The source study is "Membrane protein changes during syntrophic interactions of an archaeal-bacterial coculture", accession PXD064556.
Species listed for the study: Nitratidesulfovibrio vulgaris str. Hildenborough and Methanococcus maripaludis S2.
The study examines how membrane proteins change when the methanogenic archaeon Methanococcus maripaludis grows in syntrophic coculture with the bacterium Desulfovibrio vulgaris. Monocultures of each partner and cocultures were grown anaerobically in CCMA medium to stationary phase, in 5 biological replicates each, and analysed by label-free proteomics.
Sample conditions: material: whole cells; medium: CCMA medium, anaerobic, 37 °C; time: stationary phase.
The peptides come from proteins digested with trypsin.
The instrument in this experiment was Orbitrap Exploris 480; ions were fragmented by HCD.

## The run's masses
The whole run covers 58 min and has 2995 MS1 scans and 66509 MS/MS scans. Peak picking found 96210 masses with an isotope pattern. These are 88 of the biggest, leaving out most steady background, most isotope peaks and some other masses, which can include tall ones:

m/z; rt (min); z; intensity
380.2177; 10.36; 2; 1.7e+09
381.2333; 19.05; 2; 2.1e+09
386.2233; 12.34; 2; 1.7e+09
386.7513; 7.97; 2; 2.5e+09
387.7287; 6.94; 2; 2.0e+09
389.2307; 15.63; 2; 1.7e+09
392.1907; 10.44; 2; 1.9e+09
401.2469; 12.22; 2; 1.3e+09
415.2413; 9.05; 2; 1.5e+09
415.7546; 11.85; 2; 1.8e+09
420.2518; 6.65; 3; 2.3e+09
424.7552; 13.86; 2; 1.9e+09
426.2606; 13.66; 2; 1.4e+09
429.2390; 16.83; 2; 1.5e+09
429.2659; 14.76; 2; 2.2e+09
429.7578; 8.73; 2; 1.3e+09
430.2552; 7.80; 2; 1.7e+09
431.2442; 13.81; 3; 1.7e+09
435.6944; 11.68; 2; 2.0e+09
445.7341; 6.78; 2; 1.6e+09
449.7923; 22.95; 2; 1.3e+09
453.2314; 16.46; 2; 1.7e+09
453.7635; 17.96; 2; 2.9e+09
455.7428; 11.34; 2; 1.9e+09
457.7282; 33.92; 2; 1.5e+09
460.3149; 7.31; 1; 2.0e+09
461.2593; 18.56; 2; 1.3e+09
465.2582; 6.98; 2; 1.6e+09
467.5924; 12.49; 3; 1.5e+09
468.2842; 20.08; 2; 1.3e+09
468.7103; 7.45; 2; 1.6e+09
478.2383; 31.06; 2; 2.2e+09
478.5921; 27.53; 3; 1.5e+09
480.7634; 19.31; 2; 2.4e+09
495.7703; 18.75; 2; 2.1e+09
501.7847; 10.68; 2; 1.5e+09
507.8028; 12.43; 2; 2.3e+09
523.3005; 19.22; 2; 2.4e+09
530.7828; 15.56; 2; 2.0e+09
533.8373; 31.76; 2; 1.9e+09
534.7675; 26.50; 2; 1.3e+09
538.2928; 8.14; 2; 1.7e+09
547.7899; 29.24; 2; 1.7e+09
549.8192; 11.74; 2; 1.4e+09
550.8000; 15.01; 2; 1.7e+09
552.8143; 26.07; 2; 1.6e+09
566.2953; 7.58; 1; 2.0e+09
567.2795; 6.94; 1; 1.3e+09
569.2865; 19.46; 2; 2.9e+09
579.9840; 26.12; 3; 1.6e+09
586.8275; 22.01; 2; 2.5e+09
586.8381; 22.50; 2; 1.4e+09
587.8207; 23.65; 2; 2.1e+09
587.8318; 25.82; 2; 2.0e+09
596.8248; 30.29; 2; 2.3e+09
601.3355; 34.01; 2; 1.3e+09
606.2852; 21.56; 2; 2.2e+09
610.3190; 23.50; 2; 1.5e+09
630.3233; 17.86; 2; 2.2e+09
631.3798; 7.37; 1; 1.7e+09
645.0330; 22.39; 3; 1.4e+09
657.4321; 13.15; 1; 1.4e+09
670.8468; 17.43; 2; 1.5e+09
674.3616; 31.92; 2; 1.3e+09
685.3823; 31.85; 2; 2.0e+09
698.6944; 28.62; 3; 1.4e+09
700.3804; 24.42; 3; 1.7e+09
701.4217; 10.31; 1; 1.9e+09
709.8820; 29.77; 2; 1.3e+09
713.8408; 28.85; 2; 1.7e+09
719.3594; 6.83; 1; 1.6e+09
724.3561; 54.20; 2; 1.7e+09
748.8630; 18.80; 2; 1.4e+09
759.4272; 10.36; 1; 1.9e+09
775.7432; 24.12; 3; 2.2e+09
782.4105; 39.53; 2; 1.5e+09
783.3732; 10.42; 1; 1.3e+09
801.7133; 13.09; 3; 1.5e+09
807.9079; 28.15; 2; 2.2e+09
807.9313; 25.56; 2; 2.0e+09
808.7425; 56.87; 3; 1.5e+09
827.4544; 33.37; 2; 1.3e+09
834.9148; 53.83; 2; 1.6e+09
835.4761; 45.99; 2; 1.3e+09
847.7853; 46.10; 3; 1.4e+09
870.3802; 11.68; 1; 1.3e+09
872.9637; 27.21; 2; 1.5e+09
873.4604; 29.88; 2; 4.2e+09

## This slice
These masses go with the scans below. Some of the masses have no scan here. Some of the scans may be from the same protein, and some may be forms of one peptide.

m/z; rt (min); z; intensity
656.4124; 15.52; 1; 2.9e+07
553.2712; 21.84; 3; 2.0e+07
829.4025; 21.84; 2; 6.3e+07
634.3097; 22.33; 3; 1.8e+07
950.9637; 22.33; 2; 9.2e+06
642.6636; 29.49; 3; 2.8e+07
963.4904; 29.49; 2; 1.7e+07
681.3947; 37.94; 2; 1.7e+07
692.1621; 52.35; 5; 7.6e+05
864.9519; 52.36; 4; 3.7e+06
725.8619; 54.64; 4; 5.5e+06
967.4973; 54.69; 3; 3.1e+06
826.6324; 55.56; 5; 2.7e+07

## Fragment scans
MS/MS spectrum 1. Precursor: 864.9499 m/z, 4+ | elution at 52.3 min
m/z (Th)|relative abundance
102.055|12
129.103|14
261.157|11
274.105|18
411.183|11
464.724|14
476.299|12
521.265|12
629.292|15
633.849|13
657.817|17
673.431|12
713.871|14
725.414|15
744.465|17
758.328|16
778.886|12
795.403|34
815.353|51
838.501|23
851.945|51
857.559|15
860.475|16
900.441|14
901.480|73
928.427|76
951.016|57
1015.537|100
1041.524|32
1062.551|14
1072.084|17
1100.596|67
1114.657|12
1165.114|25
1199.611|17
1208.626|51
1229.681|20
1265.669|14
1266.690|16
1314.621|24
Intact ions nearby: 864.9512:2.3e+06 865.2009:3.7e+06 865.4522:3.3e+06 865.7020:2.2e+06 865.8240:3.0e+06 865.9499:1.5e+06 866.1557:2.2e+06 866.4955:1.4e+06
Fragment matches: 1015.537 [y17++]; 901.480 [y15++]; 1100.596 [y19++]; 951.016 [y16++]; 851.945 [y14++]; 1208.626 [y21++]; 815.353 [b8+]; 795.403 [y13++]; 1041.524 [b10+]; 1165.114 [y20++]; 1314.621 [b13+]; 274.105 [internal SEG]; 1199.611 [y10+]; 1072.084 [y18++]; 657.817 [b13++]; 758.328 [b7+]; 629.292 [b6+]; 129.103 [y1-H2O+]; 464.724 [b9++]; 713.871 [y12++]; 1062.551 [y9+]; 521.265 [b10++]; 778.886 [b15++]; 102.055 [E immonium]; 411.183 [b4+]
Rank 1: MAHAFAEGLLSEGIEVVIYNLHSDERSEIVK, 99%
From: Flavodoxin:Beta-lactamase-like (MMP1135, Q6LY56, Methanococcus maripaludis)
Apparently also in the isolation window: MQRPLVIIAEDVDGEALATLVVNK [z=3] - 261.157 [y2+]; 673.431 [y6+]; 725.414 [b6+]; 744.465 [y7+]; 838.501 [b7+]; 1114.657 [y11+]; 1229.681 [y12+]; 1266.690 [b11+]

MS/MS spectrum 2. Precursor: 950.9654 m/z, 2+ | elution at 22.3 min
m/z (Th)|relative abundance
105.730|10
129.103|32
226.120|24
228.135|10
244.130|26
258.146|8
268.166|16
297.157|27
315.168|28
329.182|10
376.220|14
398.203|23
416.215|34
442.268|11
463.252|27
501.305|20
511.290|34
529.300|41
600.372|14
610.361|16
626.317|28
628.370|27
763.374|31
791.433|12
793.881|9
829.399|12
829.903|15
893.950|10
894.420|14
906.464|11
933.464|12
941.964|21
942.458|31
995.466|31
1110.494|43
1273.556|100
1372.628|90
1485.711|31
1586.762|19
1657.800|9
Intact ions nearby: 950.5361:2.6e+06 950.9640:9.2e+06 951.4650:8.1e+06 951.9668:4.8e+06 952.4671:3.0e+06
Fragment matches: 1273.556 [y10+]; 1372.628 [y11+]; 1110.494 [y9+]; 529.300 [b5+]; 511.290 [b5-H2O+]; 416.215 [b4+]; 129.103 [y1-H2O+]; 763.374 [y6+]; 942.458 [precursor-NH3++]; 995.466 [y8+]; 1485.711 [y12+]; 315.168 [b3+]; 626.317 [y5+]; 463.252 [y4+]; 297.157 [b3-H2O+]; 628.370 [b6+]; 244.130 [b2+]; 226.120 [b2-H2O+]; 398.203 [b4-H2O+]; 941.964 [precursor-H2O++]; 501.305 [a5+]; 1586.762 [y13+]; 610.361 [b6-H2O+]; 829.903 [y14++ isotope]; 894.420 [y7+]; 600.372 [a6+]; 376.220 [y3+]; 829.399 [y14++]; 791.433 [b7+]; 906.464 [b8+]; 793.881 [y13++]; 1657.800 [y14+]; 258.146 [y2-NH3+]
Rank 1: DKATIVYDTMHYSTQK, 99%
From: Flavodoxin:Beta-lactamase-like (MMP1135, Q6LY56, Methanococcus maripaludis)

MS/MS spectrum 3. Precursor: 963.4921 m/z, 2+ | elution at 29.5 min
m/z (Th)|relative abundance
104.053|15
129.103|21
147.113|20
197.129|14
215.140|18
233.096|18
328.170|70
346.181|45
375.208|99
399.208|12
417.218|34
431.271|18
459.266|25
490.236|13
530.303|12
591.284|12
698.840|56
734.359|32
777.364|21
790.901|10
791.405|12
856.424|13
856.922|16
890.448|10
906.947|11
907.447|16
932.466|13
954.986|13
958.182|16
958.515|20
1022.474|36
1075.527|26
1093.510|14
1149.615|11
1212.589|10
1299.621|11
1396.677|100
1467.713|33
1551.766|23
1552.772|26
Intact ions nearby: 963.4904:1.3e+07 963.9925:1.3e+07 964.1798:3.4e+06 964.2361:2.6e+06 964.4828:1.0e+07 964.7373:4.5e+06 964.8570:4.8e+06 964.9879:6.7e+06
Fragment matches: 1396.677 [y12+]; 375.208 [y3+]; 328.170 [b3-H2O+]; 698.840 [y12++]; 346.181 [b3+]; 417.218 [b8-H2O++]; 1467.713 [y13+]; 734.359 [y13++]; 1075.527 [y9+]; 1552.772 [b14+ isotope]; 459.266 [b4+]; 1551.766 [b14+]; 129.103 [y1-H2O+]; 777.364 [y6+]; 147.113 [y1+]; 215.140 [b2+]; 431.271 [a4+]; 233.096 [internal TM]; 856.922 [y15++ isotope]; 907.447 [y16++ isotope]; 104.053 [M immonium]; 197.129 [b2-H2O+]; 490.236 [y4+]; 856.424 [y15++]; 791.405 [y14++ isotope]; 530.303 [b5+]; 591.284 [y5+]; 906.947 [y16++]; 1299.621 [y11+]; 1149.615 [b11+]; 1212.589 [y10+]; 890.448 [y7+]; 790.901 [y14++]
Rank 1: ITMIAPSHGQIWTDPMK, 99%
From: Flavodoxin:Beta-lactamase-like (MMP1135, Q6LY56, Methanococcus maripaludis)

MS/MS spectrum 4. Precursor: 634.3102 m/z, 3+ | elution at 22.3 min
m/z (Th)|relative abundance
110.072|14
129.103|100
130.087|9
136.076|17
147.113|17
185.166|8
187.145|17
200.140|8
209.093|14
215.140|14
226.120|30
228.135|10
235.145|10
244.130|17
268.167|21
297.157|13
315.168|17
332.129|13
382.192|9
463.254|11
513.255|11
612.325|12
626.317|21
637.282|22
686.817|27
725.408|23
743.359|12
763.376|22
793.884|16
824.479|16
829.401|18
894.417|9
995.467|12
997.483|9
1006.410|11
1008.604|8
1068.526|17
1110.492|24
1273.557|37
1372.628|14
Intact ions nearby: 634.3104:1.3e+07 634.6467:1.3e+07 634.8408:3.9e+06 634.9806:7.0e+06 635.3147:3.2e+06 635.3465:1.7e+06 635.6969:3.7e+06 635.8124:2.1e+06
The same neutral mass as scan 2, in a different charge state and at about the same time. The peaks in common include that scan's y6+, y7+, y8+, y9+, y10+, y11+, y13++ and y14++.
Fragment matches: 129.103 [y1-H2O+]; 1273.557 [y10+]; 226.120 [b2-H2O+]; 686.817 [y11++]; 1110.492 [y9+]; 763.376 [y6+]; 637.282 [y10++]; 626.317 [y5+]; 829.401 [y14++]; 187.145 [internal TI-CO]; 244.130 [b2+]; 315.168 [b3+]; 147.113 [y1+]; 136.076 [Y immonium]; 793.884 [y13++]; 215.140 [internal TI]; 1372.628 [y11+]; 110.072 [H immonium]; 297.157 [b3-H2O+]; 995.467 [y8+]; 743.359 [y12++]; 463.254 [y4+]; 894.417 [y7+]; 382.192 [y6++]; 130.087 [y1-NH3+]; 200.140 [internal KA]
Rank 1: DKATIVYDTMHYSTQK, 99%
From: Flavodoxin:Beta-lactamase-like (MMP1135, Q6LY56, Methanococcus maripaludis)
Apparently also in the isolation window: MEALVLVGHGSR [z=2] - 332.129 [b3+]; 513.255 [y5+]; 612.325 [y6+]; 725.408 [y7+]; 824.479 [y8+]; 1008.604 [y10+]

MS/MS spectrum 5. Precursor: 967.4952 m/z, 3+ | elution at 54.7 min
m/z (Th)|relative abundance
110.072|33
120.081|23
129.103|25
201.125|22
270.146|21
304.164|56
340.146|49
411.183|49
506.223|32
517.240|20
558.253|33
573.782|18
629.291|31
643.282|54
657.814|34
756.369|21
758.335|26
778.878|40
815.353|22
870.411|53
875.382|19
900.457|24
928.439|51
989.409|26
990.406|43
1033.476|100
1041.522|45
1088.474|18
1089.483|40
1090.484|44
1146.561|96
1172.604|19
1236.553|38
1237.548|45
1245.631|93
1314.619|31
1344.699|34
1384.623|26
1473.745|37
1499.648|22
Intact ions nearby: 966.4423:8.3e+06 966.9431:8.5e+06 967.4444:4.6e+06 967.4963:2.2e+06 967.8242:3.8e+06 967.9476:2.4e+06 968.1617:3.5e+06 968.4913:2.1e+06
Against scan 1, this peptide measures about 556.31 Da lighter. Shared peaks include scan 1's b4+, b6+, b7+, b8+, b10+, b13+, b13++ and b15++. Shifted by that mass, divided by the ion's charge: scan 1's y13++ to 517.240 (y8++ here), y14++ to 573.782 (y9++ here).
Fragment matches: 1033.476 [y8+]; 1146.561 [y9+]; 1245.631 [y10+]; 304.164 [y2+]; 643.282 [y5+]; 870.411 [y7+]; 928.439 [b9+]; 340.146 [b3+]; 411.183 [b4+]; 1041.522 [b10+]; 778.878 [b15++]; 1473.745 [y12+]; 1344.699 [y11+]; 657.814 [b13++]; 110.072 [H immonium]; 558.253 [b5+]; 506.223 [y4+]; 629.291 [b6+]; 1314.619 [b13+]; 758.335 [b7+]; 120.081 [F immonium]; 201.125 [internal LS]; 815.353 [b8+]; 756.369 [y6+]; 517.240 [y8++]; 573.782 [y9++]
Rank 1: MAHAFAEGLLSEGIEVVIYNLHSDER, 90%
From: Flavodoxin:Beta-lactamase-like (MMP1135, Q6LY56, Methanococcus maripaludis)

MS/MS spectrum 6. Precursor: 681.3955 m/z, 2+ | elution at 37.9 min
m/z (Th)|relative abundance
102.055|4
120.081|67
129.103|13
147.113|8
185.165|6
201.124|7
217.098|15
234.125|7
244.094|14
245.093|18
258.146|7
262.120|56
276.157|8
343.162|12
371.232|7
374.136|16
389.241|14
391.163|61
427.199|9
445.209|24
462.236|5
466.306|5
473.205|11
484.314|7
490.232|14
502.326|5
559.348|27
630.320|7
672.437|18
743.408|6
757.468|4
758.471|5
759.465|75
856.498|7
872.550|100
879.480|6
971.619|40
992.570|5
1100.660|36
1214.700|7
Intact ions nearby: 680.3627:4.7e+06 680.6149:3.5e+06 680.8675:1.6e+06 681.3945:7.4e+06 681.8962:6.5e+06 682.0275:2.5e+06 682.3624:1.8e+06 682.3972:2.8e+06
Fragment matches: 872.550 [y8+]; 759.465 [y7+]; 120.081 [F immonium]; 391.163 [b3+]; 262.120 [b2+]; 971.619 [y9+]; 1100.660 [y10+]; 559.348 [y5+]; 245.093 [b2-NH3+]; 672.437 [y6+]; 374.136 [b3-NH3+]; 389.241 [y3+]; 490.232 [b4+]; 244.094 [internal NE]; 129.103 [y1-H2O+]; 343.162 [internal NEV]; 473.205 [b4-NH3+]; 147.113 [y1+]; 276.157 [y2+]; 371.232 [y3-H2O+]; 484.314 [y4-H2O+]; 201.124 [internal IS]; 1214.700 [y11+]; 258.146 [y2-H2O+]; 234.125 [a2+]; 502.326 [y4+]; 462.236 [a4+]; 102.055 [E immonium]
Rank 1: FNEVISLGLLEK, 99%
From: Flavodoxin:Beta-lactamase-like (MMP1135, Q6LY56, Methanococcus maripaludis)

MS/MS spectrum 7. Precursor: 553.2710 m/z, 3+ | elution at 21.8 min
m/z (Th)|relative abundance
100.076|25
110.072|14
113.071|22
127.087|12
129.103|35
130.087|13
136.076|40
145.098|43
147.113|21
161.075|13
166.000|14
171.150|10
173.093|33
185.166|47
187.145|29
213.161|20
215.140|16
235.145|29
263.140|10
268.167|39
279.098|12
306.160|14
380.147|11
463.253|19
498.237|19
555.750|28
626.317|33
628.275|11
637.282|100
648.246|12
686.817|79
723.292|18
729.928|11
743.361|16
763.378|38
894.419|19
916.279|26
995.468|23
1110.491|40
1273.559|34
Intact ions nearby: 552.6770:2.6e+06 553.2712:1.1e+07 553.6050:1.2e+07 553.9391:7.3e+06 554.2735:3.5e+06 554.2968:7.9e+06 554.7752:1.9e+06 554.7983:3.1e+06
Against scan 4, this peptide measures about 243.12 Da lighter. Shared peaks include scan 4's y6+, y7+, y8+, y9+, y10+, y10++, y11++ and y12++.
Fragment matches: 637.282 [y10++]; 686.817 [y11++]; 185.166 [internal IV-CO]; 145.098 [a2+]; 136.076 [Y immonium]; 1110.491 [y9+]; 268.167 [b3-H2O+]; 763.378 [y6+]; 129.103 [y1-H2O+]; 1273.559 [y10+]; 173.093 [b2+]; 626.317 [y5+]; 235.145 [internal VY-CO]; 187.145 [internal TI-CO]; 555.750 [y9++]; 995.468 [y8+]; 147.113 [y1+]; 213.161 [internal IV]; 498.237 [y8++]; 894.419 [y7+]; 463.253 [y4+]; 215.140 [internal TI]; 743.361 [y12++]; 110.072 [H immonium]; 130.087 [y1-NH3+]; 279.098 [internal YD]; 628.275 [y10-H2O++]; 380.147 [internal YDT]; 263.140 [internal VY]
Rank 1: ATIVYDTMHYSTQK, 99%
From: Flavodoxin:Beta-lactamase-like (MMP1135, Q6LY56, Methanococcus maripaludis)

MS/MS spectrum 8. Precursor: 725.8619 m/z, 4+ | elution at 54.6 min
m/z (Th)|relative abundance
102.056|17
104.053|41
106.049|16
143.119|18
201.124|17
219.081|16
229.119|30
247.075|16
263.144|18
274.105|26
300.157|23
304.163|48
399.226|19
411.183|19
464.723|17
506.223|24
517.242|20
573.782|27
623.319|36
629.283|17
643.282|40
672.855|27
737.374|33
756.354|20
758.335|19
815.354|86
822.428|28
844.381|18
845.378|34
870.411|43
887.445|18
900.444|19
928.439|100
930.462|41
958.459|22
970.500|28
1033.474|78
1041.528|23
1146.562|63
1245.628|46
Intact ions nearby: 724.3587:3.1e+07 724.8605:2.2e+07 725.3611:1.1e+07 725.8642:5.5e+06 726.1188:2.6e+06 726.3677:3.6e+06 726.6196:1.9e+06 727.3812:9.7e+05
The same neutral mass as scan 5, at another charge and at about the same time. Recurring here: scan 5's y4+, y5+, y7+, y8+, y8++, y9+, y9++ and y10+.
Fragment matches: 928.439 [b9+]; 815.354 [b8+]; 1033.474 [y8+]; 1146.562 [y9+]; 304.163 [y2+]; 1245.628 [y10+]; 870.411 [y7+]; 104.053 [M immonium]; 930.462 [y16++]; 643.282 [y5+]; 623.319 [y10++]; 737.374 [y12++]; 229.119 [internal EV]; 822.428 [y14++]; 573.782 [y9++]; 672.855 [y11++]; 274.105 [internal SEG]; 506.223 [y4+]; 1041.528 [b10+]; 300.157 [internal EGL]; 517.242 [y8++]; 758.335 [b7+]; 900.444 [a9+]; 399.226 [internal GIEV]; 411.183 [b4+]; 201.124 [internal LS]; 464.723 [b9++]; 102.056 [E immonium]
Rank 1: MAHAFAEGLLSEGIEVVIYNLHSDER, 90%
From: Flavodoxin:Beta-lactamase-like (MMP1135, Q6LY56, Methanococcus maripaludis)

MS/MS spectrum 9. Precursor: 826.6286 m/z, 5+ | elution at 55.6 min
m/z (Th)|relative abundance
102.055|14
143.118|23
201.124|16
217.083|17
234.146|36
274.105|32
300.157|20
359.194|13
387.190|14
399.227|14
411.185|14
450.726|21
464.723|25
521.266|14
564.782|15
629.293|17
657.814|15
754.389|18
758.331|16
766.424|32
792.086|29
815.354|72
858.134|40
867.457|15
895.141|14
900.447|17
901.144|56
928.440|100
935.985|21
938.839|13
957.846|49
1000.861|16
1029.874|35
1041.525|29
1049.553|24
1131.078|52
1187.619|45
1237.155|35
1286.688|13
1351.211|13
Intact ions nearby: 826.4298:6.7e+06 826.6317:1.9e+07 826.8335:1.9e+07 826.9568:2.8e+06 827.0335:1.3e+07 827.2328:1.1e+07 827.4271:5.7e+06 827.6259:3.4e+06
Fragment matches: 928.440 [b9+]; 815.354 [b8+]; 901.144 [y23+++]; 1131.078 [y19++]; 957.846 [y25+++]; 1187.619 [y20++]; 858.134 [y22+++]; 234.146 [y2+]; 1237.155 [y21++]; 1029.874 [y27+++]; 766.424 [y13++]; 274.105 [internal SEG]; 1041.525 [b10+]; 792.086 [y20+++]; 464.723 [b9++]; 1049.553 [y18++]; 935.985 [y16++]; 300.157 [internal EGL]; 754.389 [y19+++]; 629.293 [b6+]; 217.083 [internal SE]; 900.447 [a9+]; 1000.861 [y26+++]; 201.124 [internal LS]; 758.331 [b7+]; 657.814 [b13++]; 867.457 [y15++]; 564.782 [b11++]; 102.055 [E immonium]; 521.266 [b10++]; 399.227 [internal GIEV]; 411.185 [b4+]; 387.190 [internal LSEG]; 1286.688 [y22++]; 938.839 [y24+++]; 1351.211 [y23++]
Rank 1: MAHAFAEGLLSEGIEVVIYNLHSDERSEIVKDILDSK at M+1, 99%
From: Flavodoxin:Beta-lactamase-like (MMP1135, Q6LY56, Methanococcus maripaludis)

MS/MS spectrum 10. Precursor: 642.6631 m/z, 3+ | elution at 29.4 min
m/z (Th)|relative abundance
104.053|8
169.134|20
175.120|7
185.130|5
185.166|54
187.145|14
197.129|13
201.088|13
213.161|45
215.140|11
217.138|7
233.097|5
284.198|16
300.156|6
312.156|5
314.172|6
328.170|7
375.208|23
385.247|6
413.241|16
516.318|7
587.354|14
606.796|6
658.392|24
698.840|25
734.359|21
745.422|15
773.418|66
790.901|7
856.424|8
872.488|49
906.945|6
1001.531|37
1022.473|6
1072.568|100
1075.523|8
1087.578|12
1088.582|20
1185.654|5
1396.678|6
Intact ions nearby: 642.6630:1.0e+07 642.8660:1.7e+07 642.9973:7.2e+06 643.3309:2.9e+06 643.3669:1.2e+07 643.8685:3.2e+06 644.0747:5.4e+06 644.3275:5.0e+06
Same neutral mass as scan 3, at another charge and at about the same time. Shared peaks include that scan's y3+, y9+, y12+, y12++, y13++, y14++, y15++ and y16++.
Fragment matches: 698.840 [y12++]; 375.208 [y3+]; 734.359 [y13++]; 187.145 [a2+]; 197.129 [b2-H2O+]; 215.140 [b2+]; 856.424 [y15++]; 104.053 [M immonium]; 1075.523 [y9+]; 328.170 [b3-H2O+]; 790.901 [y14++]; 606.796 [y10++]; 906.945 [y16++]; 1396.678 [y12+]
Rank 1: ITMIAPSHGQIWTDPMK, 99%
From: Flavodoxin:Beta-lactamase-like (MMP1135, Q6LY56, Methanococcus maripaludis)
Apparently also in the isolation window: VLAEVDAAEVLR [z=2] - 175.120 [y1+]; 213.161 [b2+]; 284.198 [b3+]; 413.241 [b4+]; 516.318 [y4+]; 587.354 [y5+]; 658.392 [y6+]; 773.418 [y7+]; 872.488 [y8+]; 1001.531 [y9+]; 1072.568 [y10+]; 1185.654 [y11+]

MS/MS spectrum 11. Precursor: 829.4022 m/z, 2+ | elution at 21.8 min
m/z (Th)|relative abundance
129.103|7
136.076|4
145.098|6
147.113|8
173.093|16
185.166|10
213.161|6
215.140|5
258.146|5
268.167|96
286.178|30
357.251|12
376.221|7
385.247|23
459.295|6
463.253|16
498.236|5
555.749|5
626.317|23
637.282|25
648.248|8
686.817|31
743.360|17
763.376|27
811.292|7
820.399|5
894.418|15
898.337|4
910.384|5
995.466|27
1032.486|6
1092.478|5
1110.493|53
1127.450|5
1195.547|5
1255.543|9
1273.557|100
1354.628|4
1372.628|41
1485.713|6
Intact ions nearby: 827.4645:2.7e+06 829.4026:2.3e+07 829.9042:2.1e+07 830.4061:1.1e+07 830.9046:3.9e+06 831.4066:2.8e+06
The same neutral mass as scan 7, at another charge and at about the same time. The peaks in common include that scan's y8+, y8++, y9+, y9++, y10+, y10++, y11++ and y12++.
Fragment matches: 1273.557 [y10+]; 268.167 [b3-H2O+]; 1110.493 [y9+]; 1372.628 [y11+]; 686.817 [y11++]; 286.178 [b3+]; 763.376 [y6+]; 995.466 [y8+]; 637.282 [y10++]; 385.247 [b4+]; 626.317 [y5+]; 743.360 [y12++]; 463.253 [y4+]; 173.093 [b2+]; 894.418 [y7+]; 357.251 [a4+]; 185.166 [internal IV-CO]; 1255.543 [y10-H2O+]; 147.113 [y1+]; 376.221 [y3+]; 129.103 [y1-H2O+]; 1485.713 [y12+]; 1032.486 [b9+]; 213.161 [internal IV]; 145.098 [a2+]; 820.399 [precursor-H2O++]; 215.140 [internal TI]; 498.236 [y8++]; 1195.547 [b10+]; 555.749 [y9++]; 1092.478 [y9-H2O+]; 258.146 [y2-NH3+]; 136.076 [Y immonium]; 1354.628 [y11-H2O+]
Rank 1: ATIVYDTMHYSTQK, 99%
From: Flavodoxin:Beta-lactamase-like (MMP1135, Q6LY56, Methanococcus maripaludis)

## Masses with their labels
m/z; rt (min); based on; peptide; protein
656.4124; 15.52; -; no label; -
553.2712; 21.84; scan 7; ATIVYDTMHYSTQK; Flavodoxin:Beta-lactamase-like (Q6LY56)
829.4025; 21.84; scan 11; ATIVYDTMHYSTQK; Flavodoxin:Beta-lactamase-like (Q6LY56)
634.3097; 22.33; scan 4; DKATIVYDTMHYSTQK; Flavodoxin:Beta-lactamase-like (Q6LY56)
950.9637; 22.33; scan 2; DKATIVYDTMHYSTQK; Flavodoxin:Beta-lactamase-like (Q6LY56)
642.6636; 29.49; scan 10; ITMIAPSHGQIWTDPMK; Flavodoxin:Beta-lactamase-like (Q6LY56)
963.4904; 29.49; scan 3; ITMIAPSHGQIWTDPMK; Flavodoxin:Beta-lactamase-like (Q6LY56)
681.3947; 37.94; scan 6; FNEVISLGLLEK; Flavodoxin:Beta-lactamase-like (Q6LY56)
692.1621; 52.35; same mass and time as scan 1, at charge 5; MAHAFAEGLLSEGIEVVIYNLHSDERSEIVK; Flavodoxin:Beta-lactamase-like (Q6LY56)
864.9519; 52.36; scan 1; MAHAFAEGLLSEGIEVVIYNLHSDERSEIVK; Flavodoxin:Beta-lactamase-like (Q6LY56)
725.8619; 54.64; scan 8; MAHAFAEGLLSEGIEVVIYNLHSDER; Flavodoxin:Beta-lactamase-like (Q6LY56)
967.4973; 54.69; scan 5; MAHAFAEGLLSEGIEVVIYNLHSDER; Flavodoxin:Beta-lactamase-like (Q6LY56)
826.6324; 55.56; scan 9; MAHAFAEGLLSEGIEVVIYNLHSDERSEIVKDILDSK at M+1; Flavodoxin:Beta-lactamase-like (Q6LY56)

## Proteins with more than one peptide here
- Scans 1, 2, 3, 4, 5, 6, 7, 8, 9, 10 and 11: 7 peptides of Flavodoxin:Beta-lactamase-like (MMP1135, Q6LY56, Methanococcus maripaludis). These scans cover residues 215-243 and 258-310 of its 406 residues.